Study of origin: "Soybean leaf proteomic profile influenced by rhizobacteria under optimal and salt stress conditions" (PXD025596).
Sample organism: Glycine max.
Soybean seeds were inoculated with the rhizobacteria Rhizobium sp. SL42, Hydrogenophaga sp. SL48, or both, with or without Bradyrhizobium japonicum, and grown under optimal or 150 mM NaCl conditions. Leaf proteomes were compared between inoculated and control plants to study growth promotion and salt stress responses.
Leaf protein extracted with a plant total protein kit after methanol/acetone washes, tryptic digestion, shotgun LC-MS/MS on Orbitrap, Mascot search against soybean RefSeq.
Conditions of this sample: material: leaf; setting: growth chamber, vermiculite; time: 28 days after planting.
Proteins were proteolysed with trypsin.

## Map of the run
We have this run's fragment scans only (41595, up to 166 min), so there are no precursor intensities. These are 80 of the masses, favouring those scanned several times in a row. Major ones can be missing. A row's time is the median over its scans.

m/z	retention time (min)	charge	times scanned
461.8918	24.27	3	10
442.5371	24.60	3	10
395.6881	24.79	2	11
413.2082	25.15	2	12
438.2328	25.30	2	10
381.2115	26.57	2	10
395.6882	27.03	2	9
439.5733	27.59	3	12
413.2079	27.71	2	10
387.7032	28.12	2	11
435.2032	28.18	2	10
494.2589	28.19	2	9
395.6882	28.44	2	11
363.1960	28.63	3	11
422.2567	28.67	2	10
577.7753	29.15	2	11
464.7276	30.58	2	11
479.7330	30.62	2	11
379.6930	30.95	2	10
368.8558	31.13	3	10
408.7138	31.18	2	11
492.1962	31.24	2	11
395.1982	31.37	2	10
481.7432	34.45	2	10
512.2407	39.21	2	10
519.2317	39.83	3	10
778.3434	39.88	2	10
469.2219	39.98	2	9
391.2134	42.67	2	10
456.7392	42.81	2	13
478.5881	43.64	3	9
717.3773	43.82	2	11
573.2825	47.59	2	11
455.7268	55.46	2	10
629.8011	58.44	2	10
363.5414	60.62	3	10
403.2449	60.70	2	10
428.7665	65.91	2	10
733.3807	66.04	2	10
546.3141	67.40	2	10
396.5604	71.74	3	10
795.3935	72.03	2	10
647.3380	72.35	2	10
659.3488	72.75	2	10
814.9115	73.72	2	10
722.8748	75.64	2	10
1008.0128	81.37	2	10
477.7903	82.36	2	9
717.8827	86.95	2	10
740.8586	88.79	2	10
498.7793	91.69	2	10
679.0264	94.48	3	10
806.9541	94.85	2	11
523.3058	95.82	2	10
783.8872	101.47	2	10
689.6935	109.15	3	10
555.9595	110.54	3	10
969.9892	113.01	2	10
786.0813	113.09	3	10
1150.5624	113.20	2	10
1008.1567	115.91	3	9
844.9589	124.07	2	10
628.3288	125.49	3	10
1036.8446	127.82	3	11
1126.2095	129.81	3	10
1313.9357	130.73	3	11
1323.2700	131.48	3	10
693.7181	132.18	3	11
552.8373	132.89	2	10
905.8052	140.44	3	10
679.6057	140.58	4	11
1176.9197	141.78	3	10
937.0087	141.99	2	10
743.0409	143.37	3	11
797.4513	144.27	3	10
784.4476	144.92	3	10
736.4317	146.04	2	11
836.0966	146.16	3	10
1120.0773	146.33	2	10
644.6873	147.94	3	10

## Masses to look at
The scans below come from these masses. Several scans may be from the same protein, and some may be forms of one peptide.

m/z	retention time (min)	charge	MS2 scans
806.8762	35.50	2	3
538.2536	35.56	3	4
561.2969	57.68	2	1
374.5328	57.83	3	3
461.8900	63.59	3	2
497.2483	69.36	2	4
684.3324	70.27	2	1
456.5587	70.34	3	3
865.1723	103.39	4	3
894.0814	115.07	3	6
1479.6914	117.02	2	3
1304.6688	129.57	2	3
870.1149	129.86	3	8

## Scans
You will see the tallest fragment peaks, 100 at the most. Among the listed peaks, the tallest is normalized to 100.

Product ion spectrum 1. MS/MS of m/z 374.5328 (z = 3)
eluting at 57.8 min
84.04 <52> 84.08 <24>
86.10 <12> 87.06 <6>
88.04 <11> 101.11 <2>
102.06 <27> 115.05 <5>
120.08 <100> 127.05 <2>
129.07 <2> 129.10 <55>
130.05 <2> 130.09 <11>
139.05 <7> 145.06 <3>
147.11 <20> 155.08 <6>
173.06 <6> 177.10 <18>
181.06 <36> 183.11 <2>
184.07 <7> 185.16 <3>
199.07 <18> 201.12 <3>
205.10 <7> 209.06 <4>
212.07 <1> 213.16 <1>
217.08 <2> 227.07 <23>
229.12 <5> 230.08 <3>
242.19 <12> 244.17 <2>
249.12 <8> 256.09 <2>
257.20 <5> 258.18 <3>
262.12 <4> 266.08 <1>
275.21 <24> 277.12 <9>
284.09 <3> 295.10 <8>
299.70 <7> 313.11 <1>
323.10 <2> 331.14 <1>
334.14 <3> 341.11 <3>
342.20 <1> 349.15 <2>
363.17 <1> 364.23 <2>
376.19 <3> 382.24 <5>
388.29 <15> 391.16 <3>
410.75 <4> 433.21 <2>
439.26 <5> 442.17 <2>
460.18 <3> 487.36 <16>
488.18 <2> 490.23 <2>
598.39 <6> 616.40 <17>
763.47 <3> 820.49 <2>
Marked peaks:
- 147.11: y1
- 275.21: y2
- 388.29: y3
- 487.36: y4
- 616.40: y5
- 763.47: y6
- 382.24: y6++
- 820.49: y7
- 410.75: y7++
- 439.26: y8++
- 129.10: y1-H2O
- 130.09: y1-NH3
- 257.20: y2-H2O
- 258.18: y2-NH3
- 598.39: y5-H2O
- 299.70: y5-H2O++
- 227.07: b2-H2O
- 284.09: b3-H2O
- 341.11: b4-H2O
- 488.18: b5-H2O
- 102.06: a1
- 217.08: a2
- 87.06: GG-CO internal
- 115.05: GG internal
- 145.06: DG-CO internal
- 173.06: DG internal
- 177.10: GF-CO internal
- 185.16: VI-CO internal
- 201.12: EV-CO internal
- 205.10: GF internal
- 213.16: VI internal
- 229.12: EV internal
- 230.08: DGG internal
- 242.19: IK internal
- 249.12: FE-CO internal
- 262.12: GGF internal
- 277.12: FE internal
- 334.14: GFE internal
- 342.20: EVI internal
- 376.19: FEV internal
- 391.16: GGFE internal
- 433.21: GFEV internal
- 84.04: E-H2O immonium
- 84.08: K-NH3 immonium
- 86.10: L/I immonium
- 88.04: D immonium
- 101.11: K immonium
- 120.08: F immonium
Leading candidate: EDGGFEVIKK
Match confidence: 0.99

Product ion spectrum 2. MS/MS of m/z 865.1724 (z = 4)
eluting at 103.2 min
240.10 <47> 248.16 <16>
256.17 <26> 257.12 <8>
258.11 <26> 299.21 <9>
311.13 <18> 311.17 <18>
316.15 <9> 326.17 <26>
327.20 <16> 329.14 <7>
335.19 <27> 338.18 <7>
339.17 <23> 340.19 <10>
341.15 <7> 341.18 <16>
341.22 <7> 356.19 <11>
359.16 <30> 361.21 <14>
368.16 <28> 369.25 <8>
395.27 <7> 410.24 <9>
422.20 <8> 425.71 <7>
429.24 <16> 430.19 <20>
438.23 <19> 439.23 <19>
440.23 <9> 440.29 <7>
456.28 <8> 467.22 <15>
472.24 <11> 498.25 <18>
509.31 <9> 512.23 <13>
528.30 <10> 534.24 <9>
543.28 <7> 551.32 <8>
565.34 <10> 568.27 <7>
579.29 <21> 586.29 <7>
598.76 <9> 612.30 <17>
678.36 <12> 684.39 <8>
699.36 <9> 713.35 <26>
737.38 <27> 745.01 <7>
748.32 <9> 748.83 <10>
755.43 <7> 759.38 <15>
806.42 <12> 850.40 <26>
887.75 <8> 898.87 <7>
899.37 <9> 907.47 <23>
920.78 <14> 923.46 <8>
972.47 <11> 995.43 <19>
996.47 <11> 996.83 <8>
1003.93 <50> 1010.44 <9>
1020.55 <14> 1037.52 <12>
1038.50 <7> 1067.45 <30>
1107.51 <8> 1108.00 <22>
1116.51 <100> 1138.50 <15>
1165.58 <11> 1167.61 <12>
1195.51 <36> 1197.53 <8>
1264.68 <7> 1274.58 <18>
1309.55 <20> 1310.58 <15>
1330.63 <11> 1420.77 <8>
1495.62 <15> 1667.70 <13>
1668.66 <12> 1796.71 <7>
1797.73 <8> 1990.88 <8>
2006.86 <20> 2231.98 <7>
Marked peaks:
- 248.16: y2
- 335.19: y3
- 498.25: y4
- 612.30: y5
- 713.35: y6
- 850.40: y7
- 425.71: y7++
- 1010.44: y8
- 1067.45: y9
- 534.24: y9++
- 1138.50: y10
- 1195.51: y11
- 1309.55: y12
- 1495.62: y13
- 748.32: y13++
- 1667.70: y15
- 1796.71: y16
- 898.87: y16++
- 2006.86: y18
- 1003.93: y18++
- 2231.98: y20
- 1116.51: y20++
- 1330.63: y24++
- 972.47: y27+++
- 472.24: b4
- 543.28: b5
- 699.36: b7
- 995.43: y18-NH3++
- 1107.51: y20-H2O++
- 1108.00: y20-NH3++
- 326.17: b3-H2O
- 240.10: EQ-H2O internal
- 256.17: GVV internal
- 257.12: QAG internal
- 258.11: EQ internal
- 311.13: EQA-H2O internal
- 316.15: SLD internal
- 327.20: AGVV internal
- 329.14: EQA internal
- 340.19: PIE internal
- 341.15: TEQ-H2O internal
- 341.18: DPK internal
- 356.19: QAGV internal
- 359.16: TEQ internal
- 369.25: GVVL internal
- 429.24: LSLD internal
- 430.19: TEQA internal
- 438.23: DPKP internal
- 512.23: PIEGD internal
- 565.34: PKPIE internal
- 899.37: y16++ isotope
- 1797.73: y16 isotope
Leading candidate: ITEQAGVVLSLDPKPIEGDWNGAGC[Carbamidomethyl]HTNYSTK
Match confidence: 0.99

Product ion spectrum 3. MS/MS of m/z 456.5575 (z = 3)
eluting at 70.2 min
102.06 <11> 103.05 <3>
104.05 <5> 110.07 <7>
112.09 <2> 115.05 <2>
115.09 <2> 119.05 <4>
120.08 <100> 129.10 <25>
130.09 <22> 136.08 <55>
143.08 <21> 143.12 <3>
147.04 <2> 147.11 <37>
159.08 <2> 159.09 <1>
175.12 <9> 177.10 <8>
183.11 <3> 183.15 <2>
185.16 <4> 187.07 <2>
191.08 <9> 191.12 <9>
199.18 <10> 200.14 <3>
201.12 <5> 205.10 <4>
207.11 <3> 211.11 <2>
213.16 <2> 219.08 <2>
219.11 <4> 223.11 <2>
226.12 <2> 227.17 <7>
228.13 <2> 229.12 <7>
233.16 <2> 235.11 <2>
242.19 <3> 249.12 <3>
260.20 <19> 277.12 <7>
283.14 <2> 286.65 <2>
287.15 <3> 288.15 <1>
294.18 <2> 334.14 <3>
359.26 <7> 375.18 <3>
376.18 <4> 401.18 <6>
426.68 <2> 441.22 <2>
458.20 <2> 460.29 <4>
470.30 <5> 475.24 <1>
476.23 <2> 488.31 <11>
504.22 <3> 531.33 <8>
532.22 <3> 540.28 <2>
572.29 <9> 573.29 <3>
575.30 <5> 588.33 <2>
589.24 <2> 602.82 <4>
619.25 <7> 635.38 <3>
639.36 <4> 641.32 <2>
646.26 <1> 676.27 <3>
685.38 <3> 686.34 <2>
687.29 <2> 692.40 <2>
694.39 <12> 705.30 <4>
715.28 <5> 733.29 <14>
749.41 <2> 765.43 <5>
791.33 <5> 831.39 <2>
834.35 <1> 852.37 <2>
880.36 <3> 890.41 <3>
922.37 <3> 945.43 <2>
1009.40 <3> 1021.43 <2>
Marked peaks:
- 147.11: y1
- 260.20: y2
- 359.26: y3
- 488.31: y4
- 635.38: y5
- 692.40: y6
- 749.41: y7
- 575.30: y10++
- 219.08: b2
- 375.18: b3
- 504.22: b4
- 619.25: b5
- 676.27: b6
- 733.29: b7
- 880.36: b8
- 1009.40: b9
- 129.10: y1-H2O
- 130.09: y1-NH3
- 242.19: y2-H2O
- 470.30: y4-H2O
- 715.28: b7-H2O
- 191.08: a2
- 476.23: a4
- 705.30: a7
- 852.37: a8
- 115.05: GG internal
- 177.10: GF-CO internal
- 185.16: VI-CO internal
- 201.12: EV-CO internal
- 205.10: GF internal
- 211.11: EV-H2O internal
- 213.16: VI internal
- 229.12: EV internal
- 249.12: FE-CO internal
- 277.12: FE internal
- 288.15: MR internal
- 334.14: GFE internal
- 376.18: FEV internal
- 401.18: RED internal
- 458.20: REDG internal
- 532.22: MRED internal
- 102.06: E immonium
- 104.05: M immonium
- 112.09: R-NH3 immonium
- 120.08: F immonium
Leading candidate: SMREDGGFEVIK
Match confidence: 0.99

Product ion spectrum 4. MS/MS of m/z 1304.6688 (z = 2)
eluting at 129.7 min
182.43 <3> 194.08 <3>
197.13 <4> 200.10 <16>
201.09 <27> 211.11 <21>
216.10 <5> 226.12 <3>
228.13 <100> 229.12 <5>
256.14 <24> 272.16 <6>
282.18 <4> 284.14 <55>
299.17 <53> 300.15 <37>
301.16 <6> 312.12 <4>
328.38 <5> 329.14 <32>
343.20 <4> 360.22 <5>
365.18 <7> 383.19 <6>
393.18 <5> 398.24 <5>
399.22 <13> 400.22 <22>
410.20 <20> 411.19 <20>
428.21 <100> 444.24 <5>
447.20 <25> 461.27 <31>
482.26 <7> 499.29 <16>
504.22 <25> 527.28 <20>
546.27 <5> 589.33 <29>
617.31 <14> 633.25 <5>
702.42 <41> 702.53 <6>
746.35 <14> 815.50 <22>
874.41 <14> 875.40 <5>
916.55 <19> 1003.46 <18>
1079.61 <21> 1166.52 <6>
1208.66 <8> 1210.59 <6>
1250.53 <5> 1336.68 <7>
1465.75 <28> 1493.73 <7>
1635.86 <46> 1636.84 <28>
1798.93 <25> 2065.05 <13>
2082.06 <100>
Marked peaks:
- 360.22: y3
- 461.27: y4
- 589.33: y5
- 702.42: y6
- 815.50: y7
- 916.55: y8
- 1079.61: y9
- 1208.66: y10
- 1465.75: y12
- 1635.86: y14
- 1798.93: y15
- 2082.06: y17
- 228.13: b2
- 299.17: b3
- 428.21: b4
- 527.28: b5
- 343.20: y3-NH3
- 444.24: y4-NH3
- 2065.05: y17-NH3
- 211.11: b2-NH3
- 410.20: b4-H2O
- 411.19: b4-NH3
- 400.22: a4
- 499.29: a5
- 197.13: VP internal
- 200.10: QA internal
- 201.09: AE internal
- 216.10: TN internal
- 229.12: EV internal
- 256.14: PW-CO internal
- 284.14: PW internal
- 300.15: AEV internal
- 329.14: QAE internal
- 447.20: PWY internal
- 504.22: PWYG internal
- 546.27: VPWY internal
- 617.31: PWYGI internal
- 746.35: PWYGIE internal
Leading candidate: VQAEVPWYGIEQEYTLLQTNVK
Match confidence: 0.99

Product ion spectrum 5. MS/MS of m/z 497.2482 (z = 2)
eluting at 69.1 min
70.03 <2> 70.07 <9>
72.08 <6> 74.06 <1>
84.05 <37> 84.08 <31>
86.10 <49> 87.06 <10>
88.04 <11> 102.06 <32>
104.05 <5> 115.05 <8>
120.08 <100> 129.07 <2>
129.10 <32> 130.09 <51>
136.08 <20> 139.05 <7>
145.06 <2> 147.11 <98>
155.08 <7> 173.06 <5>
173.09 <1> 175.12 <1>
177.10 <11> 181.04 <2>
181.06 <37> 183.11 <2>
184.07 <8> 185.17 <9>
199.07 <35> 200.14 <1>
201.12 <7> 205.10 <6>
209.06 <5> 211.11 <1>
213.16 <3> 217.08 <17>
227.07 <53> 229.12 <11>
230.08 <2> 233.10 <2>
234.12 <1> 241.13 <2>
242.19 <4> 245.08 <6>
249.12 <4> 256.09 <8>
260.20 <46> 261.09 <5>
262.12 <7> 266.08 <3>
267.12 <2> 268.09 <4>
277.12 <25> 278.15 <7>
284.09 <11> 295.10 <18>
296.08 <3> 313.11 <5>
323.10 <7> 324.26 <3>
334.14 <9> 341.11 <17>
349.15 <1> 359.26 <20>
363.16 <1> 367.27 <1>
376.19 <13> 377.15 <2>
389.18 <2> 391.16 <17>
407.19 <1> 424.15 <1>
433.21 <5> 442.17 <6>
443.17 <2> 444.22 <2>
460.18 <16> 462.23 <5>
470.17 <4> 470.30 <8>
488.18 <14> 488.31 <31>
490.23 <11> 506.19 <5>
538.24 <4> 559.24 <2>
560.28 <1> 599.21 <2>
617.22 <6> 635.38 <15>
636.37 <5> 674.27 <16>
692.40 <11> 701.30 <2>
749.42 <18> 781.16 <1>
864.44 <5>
Compared with scan 1, this peptide measures about 128.09 Da lighter. The peaks in common include scan 1's y1. Moved by the same mass: scan 1's y3 to 260.20 (y2 here), y4 to 359.26 (y3 here), y5 to 488.31 (y4 here), y6 to 635.38 (y5 here), y7 to 692.40 (y6 here).
Marked peaks:
- 147.11: y1
- 260.20: y2
- 359.26: y3
- 488.31: y4
- 635.38: y5
- 692.40: y6
- 749.42: y7
- 245.08: b2
- 506.19: b5
- 129.10: y1-H2O
- 130.09: y1-NH3
- 242.19: y2-H2O
- 470.30: y4-H2O
- 227.07: b2-H2O
- 284.09: b3-H2O
- 341.11: b4-H2O
- 488.18: b5-H2O
- 617.22: b6-H2O
- 102.06: a1
- 217.08: a2
- 87.06: GG-CO internal
- 115.05: GG internal
- 145.06: DG-CO internal
- 173.06: DG internal
- 177.10: GF-CO internal
- 185.17: VI-CO internal
- 201.12: EV-CO internal
- 205.10: GF internal
- 211.11: EV-H2O internal
- 213.16: VI internal
- 229.12: EV internal
- 230.08: DGG internal
- 249.12: FE-CO internal
- 262.12: GGF internal
- 277.12: FE internal
- 334.14: GFE internal
- 376.19: FEV internal
- 377.15: DGGF internal
- 391.16: GGFE internal
- 433.21: GFEV internal
- 72.08: V immonium
- 84.05: E-H2O immonium
- 84.08: K-NH3 immonium
- 86.10: L/I immonium
- 88.04: D immonium
- 120.08: F immonium
Leading candidate: EDGGFEVIK
Match confidence: 0.99

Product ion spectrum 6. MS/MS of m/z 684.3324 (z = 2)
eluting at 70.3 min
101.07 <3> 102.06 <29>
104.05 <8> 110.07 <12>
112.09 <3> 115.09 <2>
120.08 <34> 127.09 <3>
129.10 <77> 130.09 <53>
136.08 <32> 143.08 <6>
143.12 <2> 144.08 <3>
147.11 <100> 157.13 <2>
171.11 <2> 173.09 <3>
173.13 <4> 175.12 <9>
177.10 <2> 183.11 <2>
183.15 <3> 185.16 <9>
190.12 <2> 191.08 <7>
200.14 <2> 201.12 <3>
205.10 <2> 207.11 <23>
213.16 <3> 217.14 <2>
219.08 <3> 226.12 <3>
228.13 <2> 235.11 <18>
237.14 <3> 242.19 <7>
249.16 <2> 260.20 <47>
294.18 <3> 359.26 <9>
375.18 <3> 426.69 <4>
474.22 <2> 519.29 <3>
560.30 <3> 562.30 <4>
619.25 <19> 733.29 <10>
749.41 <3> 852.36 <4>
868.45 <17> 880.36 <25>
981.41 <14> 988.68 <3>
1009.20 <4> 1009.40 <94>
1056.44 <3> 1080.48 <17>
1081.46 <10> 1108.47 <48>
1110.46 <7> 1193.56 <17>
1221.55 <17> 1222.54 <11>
Same neutral mass as scan 3, at another charge and at about the same time. The peaks in common include scan 3's b5, b7, b8, b9, y1, y2, y3 and y7.
Marked peaks:
- 147.11: y1
- 260.20: y2
- 359.26: y3
- 749.41: y7
- 219.08: b2
- 375.18: b3
- 619.25: b5
- 733.29: b7
- 880.36: b8
- 1009.40: b9
- 1108.47: b10
- 1221.55: b11
- 129.10: y1-H2O
- 130.09: y1-NH3
- 242.19: y2-H2O
- 191.08: a2
- 852.36: a8
- 981.41: a9
- 1080.48: a10
- 1193.56: a11
- 177.10: GF-CO internal
- 185.16: VI-CO internal
- 205.10: GF internal
- 213.16: VI internal
- 102.06: E immonium
- 104.05: M immonium
- 112.09: R-NH3 immonium
- 120.08: F immonium
Leading candidate: SMREDGGFEVIK
Match confidence: 0.99

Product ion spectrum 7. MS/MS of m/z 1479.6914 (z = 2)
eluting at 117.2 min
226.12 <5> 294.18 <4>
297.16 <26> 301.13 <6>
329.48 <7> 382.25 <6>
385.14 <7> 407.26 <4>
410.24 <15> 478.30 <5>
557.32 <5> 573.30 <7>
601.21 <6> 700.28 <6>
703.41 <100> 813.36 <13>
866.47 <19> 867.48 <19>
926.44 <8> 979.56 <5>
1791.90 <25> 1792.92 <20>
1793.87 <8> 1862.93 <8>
Marked peaks:
- 294.18: y2
- 407.26: y3
- 478.30: y4
- 703.41: y6
- 866.47: y7
- 979.56: y8
- 1791.90: y16
- 1862.93: y17
- 301.13: b2
- 226.12: PQ internal
- 297.16: QAP internal
- 385.14: PGDD internal
- 410.24: PQAI internal
- 601.21: PGDDSE internal
- 867.48: y7 isotope
Leading candidate: WNYDGSSTGQAPGDDSEVILYPQAIFK
Match confidence: 0.90

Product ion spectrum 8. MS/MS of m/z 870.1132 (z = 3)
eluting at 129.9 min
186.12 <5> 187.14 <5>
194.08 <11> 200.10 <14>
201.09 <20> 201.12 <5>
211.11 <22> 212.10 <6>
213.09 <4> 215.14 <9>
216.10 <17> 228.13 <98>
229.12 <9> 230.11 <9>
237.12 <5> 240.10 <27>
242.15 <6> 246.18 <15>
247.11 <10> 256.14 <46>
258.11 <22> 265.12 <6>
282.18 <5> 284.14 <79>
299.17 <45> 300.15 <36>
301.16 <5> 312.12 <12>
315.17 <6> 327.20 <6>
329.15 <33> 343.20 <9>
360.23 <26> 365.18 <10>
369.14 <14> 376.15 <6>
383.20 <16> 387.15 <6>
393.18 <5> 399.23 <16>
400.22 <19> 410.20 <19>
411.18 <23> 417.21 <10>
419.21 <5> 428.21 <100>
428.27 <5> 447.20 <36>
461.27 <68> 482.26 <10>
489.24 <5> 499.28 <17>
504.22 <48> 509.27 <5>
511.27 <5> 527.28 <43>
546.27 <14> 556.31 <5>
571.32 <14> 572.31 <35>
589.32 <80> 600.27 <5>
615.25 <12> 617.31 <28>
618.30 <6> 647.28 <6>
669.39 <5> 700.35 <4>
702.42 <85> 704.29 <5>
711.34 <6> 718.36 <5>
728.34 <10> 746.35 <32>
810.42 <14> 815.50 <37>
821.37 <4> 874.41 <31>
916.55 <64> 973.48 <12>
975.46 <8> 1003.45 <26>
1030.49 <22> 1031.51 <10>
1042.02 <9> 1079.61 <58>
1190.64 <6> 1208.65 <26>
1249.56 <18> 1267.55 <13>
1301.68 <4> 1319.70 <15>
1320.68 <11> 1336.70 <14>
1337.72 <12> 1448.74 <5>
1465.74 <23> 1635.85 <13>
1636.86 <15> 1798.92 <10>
The same neutral mass as scan 4, at another charge and at about the same time. The peaks in common include scan 4's y6, y7, y8, y9, y10, y12, y14 and y15.
Marked peaks:
- 246.18: y2
- 360.23: y3
- 461.27: y4
- 589.32: y5
- 702.42: y6
- 815.50: y7
- 916.55: y8
- 1079.61: y9
- 1208.65: y10
- 1336.70: y11
- 1465.74: y12
- 1635.85: y14
- 1798.92: y15
- 228.13: b2
- 299.17: b3
- 428.21: b4
- 527.28: b5
- 810.42: b7
- 973.48: b8
- 1030.49: b9
- 343.20: y3-NH3
- 571.32: y5-H2O
- 572.31: y5-NH3
- 1190.64: y10-H2O
- 1319.70: y11-NH3
- 1448.74: y12-NH3
- 211.11: b2-NH3
- 410.20: b4-H2O
- 411.18: b4-NH3
- 509.27: b5-H2O
- 400.22: a4
- 499.28: a5
- 187.14: TL-CO internal
- 200.10: QA internal
- 201.09: AE internal
- 201.12: EV-CO internal
- 212.10: QT-H2O internal
- 215.14: TL internal
- 216.10: TN internal
- 229.12: EV internal
- 230.11: QT internal
- 237.12: YT-CO internal
- 240.10: EQ-H2O internal
- 242.15: LQ internal
- 247.11: YT-H2O internal
- 256.14: PW-CO internal
- 258.11: EQ internal
- 265.12: YT internal
- 284.14: PW internal
- 300.15: AEV internal
- 315.17: TNV internal
- 329.15: QAE internal
- 369.14: EQE-H2O internal
- 387.15: EQE internal
- 447.20: PWY internal
- 504.22: PWYG internal
- 546.27: VPWY internal
- 617.31: PWYGI internal
- 746.35: PWYGIE internal
- 1636.86: y14 isotope
Leading candidate: VQAEVPWYGIEQEYTLLQTNVK
Match confidence: 0.99

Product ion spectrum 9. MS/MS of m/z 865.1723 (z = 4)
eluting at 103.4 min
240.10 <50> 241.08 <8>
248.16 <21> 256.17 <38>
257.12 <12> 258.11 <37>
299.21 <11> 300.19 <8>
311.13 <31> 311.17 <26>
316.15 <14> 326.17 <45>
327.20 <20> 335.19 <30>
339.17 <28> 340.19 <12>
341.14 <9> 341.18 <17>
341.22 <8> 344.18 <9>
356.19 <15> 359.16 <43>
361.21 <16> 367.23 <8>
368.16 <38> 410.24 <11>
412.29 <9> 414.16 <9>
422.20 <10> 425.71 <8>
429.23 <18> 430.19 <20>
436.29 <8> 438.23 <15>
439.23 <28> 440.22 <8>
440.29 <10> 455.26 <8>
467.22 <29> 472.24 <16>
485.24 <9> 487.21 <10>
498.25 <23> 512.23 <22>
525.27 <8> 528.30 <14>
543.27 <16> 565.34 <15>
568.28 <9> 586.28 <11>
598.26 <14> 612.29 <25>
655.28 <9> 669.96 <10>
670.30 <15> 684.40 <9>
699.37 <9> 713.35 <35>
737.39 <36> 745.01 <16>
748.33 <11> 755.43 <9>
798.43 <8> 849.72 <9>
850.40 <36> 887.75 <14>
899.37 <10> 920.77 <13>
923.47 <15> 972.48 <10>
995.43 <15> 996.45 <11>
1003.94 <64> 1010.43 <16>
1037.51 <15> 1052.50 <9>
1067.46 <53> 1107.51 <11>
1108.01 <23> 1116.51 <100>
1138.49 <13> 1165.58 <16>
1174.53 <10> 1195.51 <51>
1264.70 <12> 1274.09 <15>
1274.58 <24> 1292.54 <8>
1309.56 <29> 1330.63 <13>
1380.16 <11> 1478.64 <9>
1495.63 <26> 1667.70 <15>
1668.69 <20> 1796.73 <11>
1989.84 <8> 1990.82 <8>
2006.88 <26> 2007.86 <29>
The same precursor as scan 2 and at about the same time. The peaks in common include that scan's y13++, y15, y16, y18, y18++, y20++, y24++ and y27+++.
Marked peaks:
- 248.16: y2
- 335.19: y3
- 498.25: y4
- 612.29: y5
- 713.35: y6
- 850.40: y7
- 425.71: y7++
- 1010.43: y8
- 1067.46: y9
- 1138.49: y10
- 1195.51: y11
- 598.26: y11++
- 1309.56: y12
- 655.28: y12++
- 1495.63: y13
- 748.33: y13++
- 1667.70: y15
- 1796.73: y16
- 2006.88: y18
- 1003.94: y18++
- 1116.51: y20++
- 1274.09: y23++
- 849.72: y23+++
- 1330.63: y24++
- 1380.16: y25++
- 972.48: y27+++
- 344.18: b3
- 472.24: b4
- 543.27: b5
- 699.37: b7
- 798.43: b8
- 1292.54: y12-NH3
- 1989.84: y18-NH3
- 995.43: y18-NH3++
- 1107.51: y20-H2O++
- 1108.01: y20-NH3++
- 326.17: b3-H2O
- 525.27: b5-H2O
- 240.10: EQ-H2O internal
- 256.17: GVV internal
- 257.12: QAG internal
- 258.11: EQ internal
- 300.19: VLS internal
- 316.15: SLD internal
- 327.20: AGVV internal
- 341.14: TEQ-H2O internal
- 341.18: DPK internal
- 356.19: QAGV internal
- 359.16: TEQ internal
- 429.23: LSLD internal
- 430.19: TEQA internal
- 436.29: PKPI internal
- 512.23: PIEGD internal
- 565.34: PKPIE internal
- 1668.69: y15 isotope
Leading candidate: ITEQAGVVLSLDPKPIEGDWNGAGC[Carbamidomethyl]HTNYSTK
Match confidence: 0.99

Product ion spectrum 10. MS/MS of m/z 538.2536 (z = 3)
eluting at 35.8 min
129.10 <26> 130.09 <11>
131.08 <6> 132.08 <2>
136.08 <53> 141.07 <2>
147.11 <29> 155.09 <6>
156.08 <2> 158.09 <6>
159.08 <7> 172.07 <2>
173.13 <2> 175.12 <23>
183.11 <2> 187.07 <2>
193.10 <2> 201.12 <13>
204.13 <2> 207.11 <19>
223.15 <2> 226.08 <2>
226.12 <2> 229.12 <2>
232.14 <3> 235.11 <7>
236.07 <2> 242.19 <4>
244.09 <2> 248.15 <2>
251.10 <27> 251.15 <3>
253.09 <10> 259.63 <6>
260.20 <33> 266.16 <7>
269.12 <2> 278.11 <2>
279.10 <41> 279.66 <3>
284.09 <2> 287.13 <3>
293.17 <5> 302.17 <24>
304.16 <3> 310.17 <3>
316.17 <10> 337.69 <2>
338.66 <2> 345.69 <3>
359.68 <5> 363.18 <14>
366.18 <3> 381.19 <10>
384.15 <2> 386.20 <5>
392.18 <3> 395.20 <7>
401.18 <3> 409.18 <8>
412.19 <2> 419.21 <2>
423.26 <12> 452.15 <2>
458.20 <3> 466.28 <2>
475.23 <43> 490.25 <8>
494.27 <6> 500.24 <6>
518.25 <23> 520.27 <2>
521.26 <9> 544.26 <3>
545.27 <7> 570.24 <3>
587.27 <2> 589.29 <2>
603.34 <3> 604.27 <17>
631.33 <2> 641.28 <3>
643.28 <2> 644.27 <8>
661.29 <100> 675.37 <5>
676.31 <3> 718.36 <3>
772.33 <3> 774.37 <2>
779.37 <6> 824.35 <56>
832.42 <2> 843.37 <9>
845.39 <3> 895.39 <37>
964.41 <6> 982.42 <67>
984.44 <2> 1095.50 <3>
Marked peaks:
- 175.12: y1
- 304.16: y2
- 475.23: y4
- 604.27: y5
- 661.29: y6
- 824.35: y7
- 895.39: y8
- 982.42: y9
- 1095.50: y10
- 266.16: b2
- 381.19: b3
- 518.25: b4
- 259.63: b4++
- 631.33: b5
- 316.17: b5++
- 718.36: b6
- 359.68: b6++
- 395.20: b7++
- 158.09: y1-NH3
- 287.13: y2-NH3
- 401.18: y3-NH3
- 458.20: y4-NH3
- 643.28: y6-H2O
- 644.27: y6-NH3
- 964.41: y9-H2O
- 248.15: b2-H2O
- 363.18: b3-H2O
- 500.24: b4-H2O
- 386.20: b7-H2O++
- 490.25: a4
- 603.34: a5
- 131.08: SA-CO internal
- 141.07: SA-H2O internal
- 159.08: SA internal
- 172.07: GN internal
- 173.13: IS-CO internal
- 183.11: IS-H2O internal
- 187.07: GE internal
- 201.12: IS internal
- 207.11: AY-CO internal
- 223.15: HI-CO internal
- 226.08: NE-H2O internal
- 235.11: AY internal
- 244.09: NE internal
- 251.15: HI internal
- 253.09: DH internal
- 366.18: DHI internal
- 494.27: KDHI internal
- 136.08: Y immonium
Leading candidate: HKDHISAYGEGNER
Match confidence: 0.99

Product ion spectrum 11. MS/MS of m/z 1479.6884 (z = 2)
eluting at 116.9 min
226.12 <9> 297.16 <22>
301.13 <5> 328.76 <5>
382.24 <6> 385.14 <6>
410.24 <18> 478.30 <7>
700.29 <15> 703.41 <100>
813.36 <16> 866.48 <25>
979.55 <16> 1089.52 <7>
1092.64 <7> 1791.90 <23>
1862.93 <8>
Same precursor as scan 7 and at about the same time. Recurring here: that scan's b2, y4, y6, y7, y8, y16 and y17.
Marked peaks:
- 478.30: y4
- 703.41: y6
- 866.48: y7
- 979.55: y8
- 1092.64: y9
- 1791.90: y16
- 1862.93: y17
- 301.13: b2
- 226.12: PQ internal
- 297.16: QAP internal
- 410.24: PQAI internal
Leading candidate: WNYDGSSTGQAPGDDSEVILYPQAIFK
Match confidence: 0.90

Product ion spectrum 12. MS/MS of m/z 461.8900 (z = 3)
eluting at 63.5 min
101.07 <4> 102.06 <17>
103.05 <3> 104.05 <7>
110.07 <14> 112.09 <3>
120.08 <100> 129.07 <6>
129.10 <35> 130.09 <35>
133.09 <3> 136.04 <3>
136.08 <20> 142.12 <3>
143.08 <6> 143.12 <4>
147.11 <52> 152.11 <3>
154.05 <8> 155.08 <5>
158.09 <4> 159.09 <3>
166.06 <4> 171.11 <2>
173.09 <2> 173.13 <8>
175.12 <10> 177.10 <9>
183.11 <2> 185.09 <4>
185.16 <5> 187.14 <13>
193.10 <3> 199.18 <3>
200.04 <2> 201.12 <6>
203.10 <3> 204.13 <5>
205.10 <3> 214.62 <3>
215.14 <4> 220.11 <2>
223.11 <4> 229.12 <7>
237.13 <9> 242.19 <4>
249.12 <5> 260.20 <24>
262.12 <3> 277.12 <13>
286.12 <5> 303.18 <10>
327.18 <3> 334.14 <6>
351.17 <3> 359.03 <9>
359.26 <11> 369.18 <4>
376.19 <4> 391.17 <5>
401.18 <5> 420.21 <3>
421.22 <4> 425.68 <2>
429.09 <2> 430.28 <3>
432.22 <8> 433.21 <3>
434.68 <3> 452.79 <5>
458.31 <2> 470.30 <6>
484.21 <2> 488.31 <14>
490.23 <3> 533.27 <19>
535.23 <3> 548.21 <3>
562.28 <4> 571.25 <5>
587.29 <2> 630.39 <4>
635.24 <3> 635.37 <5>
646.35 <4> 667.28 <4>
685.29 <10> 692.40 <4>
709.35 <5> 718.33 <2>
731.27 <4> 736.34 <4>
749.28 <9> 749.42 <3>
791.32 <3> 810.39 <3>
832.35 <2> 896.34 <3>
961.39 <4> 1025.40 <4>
Compared with scan 3, this peptide measures about 16.00 Da heavier. Shared peaks include that scan's y1, y2, y3, y4, y5, y6 and y7. Moved by the same mass: that scan's b3 to 391.17, b5 to 635.24, b7 to 749.28, b8 to 896.34, b9 to 1025.40.
Marked peaks:
- 147.11: y1
- 260.20: y2
- 359.26: y3
- 488.31: y4
- 635.37: y5
- 692.40: y6
- 749.42: y7
- 391.17: b3
- 635.24: b5
- 749.28: b7
- 896.34: b8
- 1025.40: b9
- 129.10: y1-H2O
- 130.09: y1-NH3
- 242.19: y2-H2O
- 470.30: y4-H2O
- 327.18: b3-CH4SO
- 571.25: b5-CH4SO
- 685.29: b7-CH4SO
- 731.27: b7-H2O
- 262.12: GGF internal
- 376.19: FEV internal
- 401.18: RED internal
- 548.21: M[Oxidation]RED internal
- 102.06: E immonium
- 104.05: M immonium
- 112.09: R-NH3 immonium
- 120.08: F immonium
Leading candidate: SM[Oxidation]REDGGFEVIK
Match confidence: 0.99

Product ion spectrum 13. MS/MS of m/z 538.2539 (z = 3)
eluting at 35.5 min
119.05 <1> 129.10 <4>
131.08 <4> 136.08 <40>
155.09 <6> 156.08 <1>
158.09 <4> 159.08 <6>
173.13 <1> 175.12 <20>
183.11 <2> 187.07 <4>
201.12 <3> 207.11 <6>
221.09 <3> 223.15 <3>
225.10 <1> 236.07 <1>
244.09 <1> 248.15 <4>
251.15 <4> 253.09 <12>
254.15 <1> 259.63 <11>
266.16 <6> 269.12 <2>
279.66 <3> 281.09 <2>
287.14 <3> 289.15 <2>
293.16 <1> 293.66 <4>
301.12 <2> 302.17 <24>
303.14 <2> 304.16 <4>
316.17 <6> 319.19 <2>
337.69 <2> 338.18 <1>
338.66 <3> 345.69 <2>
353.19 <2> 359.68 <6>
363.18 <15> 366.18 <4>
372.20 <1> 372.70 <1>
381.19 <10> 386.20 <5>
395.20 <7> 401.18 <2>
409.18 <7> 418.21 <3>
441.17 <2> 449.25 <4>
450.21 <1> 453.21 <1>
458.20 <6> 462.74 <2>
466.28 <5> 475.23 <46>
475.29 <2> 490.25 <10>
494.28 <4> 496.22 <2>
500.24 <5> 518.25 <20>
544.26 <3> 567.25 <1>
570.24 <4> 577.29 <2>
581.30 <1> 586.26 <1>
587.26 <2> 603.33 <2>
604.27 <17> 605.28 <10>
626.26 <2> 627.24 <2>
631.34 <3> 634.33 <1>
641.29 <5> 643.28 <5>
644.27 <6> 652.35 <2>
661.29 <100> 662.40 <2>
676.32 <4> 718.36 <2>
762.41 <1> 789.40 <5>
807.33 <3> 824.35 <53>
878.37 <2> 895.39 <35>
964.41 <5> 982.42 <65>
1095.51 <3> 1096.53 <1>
The same precursor as scan 10 and at about the same time. Recurring here: that scan's y2, y4, y5, y6, y7, y8, y9 and y10.
Marked peaks:
- 175.12: y1
- 304.16: y2
- 418.21: y3
- 475.23: y4
- 604.27: y5
- 661.29: y6
- 824.35: y7
- 895.39: y8
- 982.42: y9
- 1095.51: y10
- 266.16: b2
- 381.19: b3
- 518.25: b4
- 259.63: b4++
- 631.34: b5
- 316.17: b5++
- 718.36: b6
- 359.68: b6++
- 789.40: b7
- 395.20: b7++
- 158.09: y1-NH3
- 287.14: y2-NH3
- 401.18: y3-NH3
- 458.20: y4-NH3
- 586.26: y5-H2O
- 643.28: y6-H2O
- 644.27: y6-NH3
- 807.33: y7-NH3
- 878.37: y8-NH3
- 964.41: y9-H2O
- 248.15: b2-H2O
- 363.18: b3-H2O
- 500.24: b4-H2O
- 386.20: b7-H2O++
- 353.19: a3
- 490.25: a4
- 603.33: a5
- 131.08: SA-CO internal
- 159.08: SA internal
- 173.13: IS-CO internal
- 183.11: IS-H2O internal
- 187.07: GE internal
- 201.12: IS internal
- 221.09: YG internal
- 223.15: HI-CO internal
- 225.10: DH-CO internal
- 244.09: NE internal
- 251.15: HI internal
- 253.09: DH internal
- 301.12: EGN internal
- 338.18: HIS internal
- 366.18: DHI internal
- 453.21: DHIS internal
- 494.28: KDHI internal
- 136.08: Y immonium
Leading candidate: HKDHISAYGEGNER
Match confidence: 0.99

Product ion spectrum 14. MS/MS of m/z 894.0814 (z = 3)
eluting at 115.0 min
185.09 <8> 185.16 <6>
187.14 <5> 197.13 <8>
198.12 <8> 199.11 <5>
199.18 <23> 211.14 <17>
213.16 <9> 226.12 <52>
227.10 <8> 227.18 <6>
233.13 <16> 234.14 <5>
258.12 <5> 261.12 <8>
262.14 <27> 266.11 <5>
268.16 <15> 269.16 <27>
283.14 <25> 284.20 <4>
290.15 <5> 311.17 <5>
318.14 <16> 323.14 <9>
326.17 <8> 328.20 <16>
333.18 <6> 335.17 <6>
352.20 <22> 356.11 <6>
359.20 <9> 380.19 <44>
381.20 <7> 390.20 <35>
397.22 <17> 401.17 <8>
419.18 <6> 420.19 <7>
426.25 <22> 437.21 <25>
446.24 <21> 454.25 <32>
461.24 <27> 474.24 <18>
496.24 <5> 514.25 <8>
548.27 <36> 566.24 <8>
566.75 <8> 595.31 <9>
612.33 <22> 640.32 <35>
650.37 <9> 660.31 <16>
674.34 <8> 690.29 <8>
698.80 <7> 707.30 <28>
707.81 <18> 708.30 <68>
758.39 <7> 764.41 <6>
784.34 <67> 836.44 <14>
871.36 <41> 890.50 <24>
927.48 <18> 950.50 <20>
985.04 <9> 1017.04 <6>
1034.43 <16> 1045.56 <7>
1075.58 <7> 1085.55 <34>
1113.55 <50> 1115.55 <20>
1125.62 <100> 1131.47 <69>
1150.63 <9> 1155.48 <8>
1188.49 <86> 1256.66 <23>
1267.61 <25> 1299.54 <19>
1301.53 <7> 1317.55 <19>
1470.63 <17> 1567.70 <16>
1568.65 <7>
Marked peaks:
- 262.14: y2
- 333.18: y3
- 390.20: y4
- 461.24: y5
- 548.27: y6
- 708.30: y7
- 871.36: y8
- 1034.43: y9
- 1131.47: y10
- 566.24: y10++
- 1188.49: y11
- 707.30: y13++
- 1470.63: y14
- 1567.70: y15
- 784.34: y15++
- 397.22: b3
- 454.25: b4
- 640.32: b5
- 836.44: b7
- 950.50: b9
- 1113.55: b10
- 1267.61: b12
- 690.29: y7-H2O
- 1299.54: y12-NH3
- 698.80: y13-NH3++
- 426.25: a4
- 612.33: a5
- 1085.55: a10
- 197.13: PV internal
- 198.12: PQ-CO internal
- 211.14: PL internal
- 226.12: PQ internal
- 233.13: YP-CO internal
- 261.12: YP internal
- 268.16: PLG internal
- 283.14: GPQ internal
- 311.17: PVGG internal
- 318.14: GYP internal
- 380.19: PGPQ internal
- 437.21: PGPQG internal
- 474.24: PVGGY internal
- 650.37: PLGWPV internal
- 566.75: y10++ isotope
Leading candidate: WPLGWPVGGYPGPQGPYYC[Carbamidomethyl]SAGADK
Match confidence: 0.99

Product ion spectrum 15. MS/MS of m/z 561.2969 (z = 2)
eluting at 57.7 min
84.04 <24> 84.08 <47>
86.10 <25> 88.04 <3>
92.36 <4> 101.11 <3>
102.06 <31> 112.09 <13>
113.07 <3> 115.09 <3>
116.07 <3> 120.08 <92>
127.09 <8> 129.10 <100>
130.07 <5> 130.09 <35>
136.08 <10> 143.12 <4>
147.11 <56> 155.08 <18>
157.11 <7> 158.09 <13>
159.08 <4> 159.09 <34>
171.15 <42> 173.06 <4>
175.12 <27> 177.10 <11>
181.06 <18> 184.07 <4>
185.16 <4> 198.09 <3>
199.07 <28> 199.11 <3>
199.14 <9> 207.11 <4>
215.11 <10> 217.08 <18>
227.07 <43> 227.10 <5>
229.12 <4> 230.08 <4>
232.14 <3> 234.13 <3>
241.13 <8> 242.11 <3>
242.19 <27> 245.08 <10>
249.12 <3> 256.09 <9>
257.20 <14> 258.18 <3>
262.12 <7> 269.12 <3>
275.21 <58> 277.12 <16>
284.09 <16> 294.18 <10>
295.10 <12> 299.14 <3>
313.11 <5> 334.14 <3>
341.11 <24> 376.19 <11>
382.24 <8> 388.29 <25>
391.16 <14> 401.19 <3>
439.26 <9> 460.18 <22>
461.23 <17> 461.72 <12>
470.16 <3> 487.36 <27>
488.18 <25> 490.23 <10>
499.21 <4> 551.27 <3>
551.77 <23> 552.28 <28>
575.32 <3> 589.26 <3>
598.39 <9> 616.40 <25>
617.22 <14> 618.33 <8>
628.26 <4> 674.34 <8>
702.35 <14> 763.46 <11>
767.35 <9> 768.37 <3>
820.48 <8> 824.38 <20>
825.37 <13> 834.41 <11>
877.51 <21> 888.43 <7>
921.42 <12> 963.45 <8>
Same neutral mass as scan 1, at another charge and at about the same time. Shared peaks include scan 1's y1, y2, y3, y4, y5, y6, y6++ and y8++.
Marked peaks:
- 147.11: y1
- 275.21: y2
- 388.29: y3
- 487.36: y4
- 616.40: y5
- 763.46: y6
- 382.24: y6++
- 877.51: y8
- 439.26: y8++
- 245.08: b2
- 129.10: y1-H2O
- 130.09: y1-NH3
- 257.20: y2-H2O
- 258.18: y2-NH3
- 598.39: y5-H2O
- 227.07: b2-H2O
- 284.09: b3-H2O
- 341.11: b4-H2O
- 488.18: b5-H2O
- 617.22: b6-H2O
- 102.06: a1
- 217.08: a2
- 230.08: DGG internal
- 262.12: GGF internal
- 334.14: GFE internal
- 376.19: FEV internal
- 391.16: GGFE internal
- 84.04: E-H2O immonium
- 84.08: K-NH3 immonium
- 86.10: L/I immonium
- 88.04: D immonium
- 101.11: K immonium
- 120.08: F immonium
Leading candidate: EDGGFEVIKK
Match confidence: 0.99
Probably co-isolated: RESESLWGR (2+), giving y1 175.12, y2 232.14, b5 589.26, y5 618.33, b6 702.35, y7 834.41, b7 888.43, y8 963.45

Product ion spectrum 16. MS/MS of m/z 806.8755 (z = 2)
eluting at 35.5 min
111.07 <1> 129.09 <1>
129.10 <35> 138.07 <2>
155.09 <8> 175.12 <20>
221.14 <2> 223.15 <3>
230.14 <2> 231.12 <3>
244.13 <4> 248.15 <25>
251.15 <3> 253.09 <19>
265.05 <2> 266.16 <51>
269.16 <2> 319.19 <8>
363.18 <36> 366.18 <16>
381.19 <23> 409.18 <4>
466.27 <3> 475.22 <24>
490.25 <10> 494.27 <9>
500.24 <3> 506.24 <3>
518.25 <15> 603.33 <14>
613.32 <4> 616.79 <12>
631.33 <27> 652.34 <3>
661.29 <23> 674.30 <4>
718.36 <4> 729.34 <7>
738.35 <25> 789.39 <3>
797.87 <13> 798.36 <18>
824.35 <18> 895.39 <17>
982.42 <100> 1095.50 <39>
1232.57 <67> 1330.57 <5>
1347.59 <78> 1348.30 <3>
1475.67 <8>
The same neutral mass as scan 10, at another charge and at about the same time. Shared peaks include scan 10's b6, y1, y4, y6, y7, y8, y9 and y10.
Marked peaks:
- 175.12: y1
- 475.22: y4
- 661.29: y6
- 824.35: y7
- 895.39: y8
- 982.42: y9
- 1095.50: y10
- 1232.57: y11
- 616.79: y11++
- 1347.59: y12
- 674.30: y12++
- 1475.67: y13
- 738.35: y13++
- 266.16: b2
- 381.19: b3
- 518.25: b4
- 631.33: b5
- 718.36: b6
- 1330.57: y12-NH3
- 729.34: y13-H2O++
- 248.15: b2-H2O
- 363.18: b3-H2O
- 500.24: b4-H2O
- 613.32: b5-H2O
- 490.25: a4
- 603.33: a5
- 797.87: prec-H2O++
- 798.36: prec-NH3++
- 223.15: HI-CO internal
- 244.13: KD internal
- 251.15: HI internal
- 253.09: DH internal
- 366.18: DHI internal
- 494.27: KDHI internal
Leading candidate: HKDHISAYGEGNER
Match confidence: 0.99

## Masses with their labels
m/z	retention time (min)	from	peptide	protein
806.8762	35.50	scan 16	HKDHISAYGEGNER	Glutamine synthetase (I1MFC4)
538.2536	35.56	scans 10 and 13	HKDHISAYGEGNER	Glutamine synthetase (I1MFC4)
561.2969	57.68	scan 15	EDGGFEVIKK	Glutamine synthetase (I1MFC4)
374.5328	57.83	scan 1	EDGGFEVIKK	Glutamine synthetase (I1MFC4)
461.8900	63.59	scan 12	SM[Oxidation]REDGGFEVIK	Glutamine synthetase (I1MFC4)
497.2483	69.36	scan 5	EDGGFEVIK	Glutamine synthetase (I1MFC4)
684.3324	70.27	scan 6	SMREDGGFEVIK	Glutamine synthetase (I1MFC4)
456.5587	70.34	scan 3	SMREDGGFEVIK	Glutamine synthetase (I1MFC4)
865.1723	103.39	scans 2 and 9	ITEQAGVVLSLDPKPIEGDWNGAGC[Carbamidomethyl]HTNYSTK	Glutamine synthetase (I1MFC4)
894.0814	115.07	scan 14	WPLGWPVGGYPGPQGPYYC[Carbamidomethyl]SAGADK	Glutamine synthetase (I1MFC4)
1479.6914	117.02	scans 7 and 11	WNYDGSSTGQAPGDDSEVILYPQAIFK	Glutamine synthetase (I1MFC4)
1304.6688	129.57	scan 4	VQAEVPWYGIEQEYTLLQTNVK	Glutamine synthetase (I1MFC4)
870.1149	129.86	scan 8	VQAEVPWYGIEQEYTLLQTNVK	Glutamine synthetase (I1MFC4)

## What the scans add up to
- Scans 1, 2, 3, 4, 5, 6, 7, 8, 9, 10, 11, 12, 13, 14, 15 and 16: 8 peptides of Glutamine synthetase (LOC100780873, I1MFC4). These scans cover residues 113-139, 179-225, 284-328 and 337-350 of its 432 residues.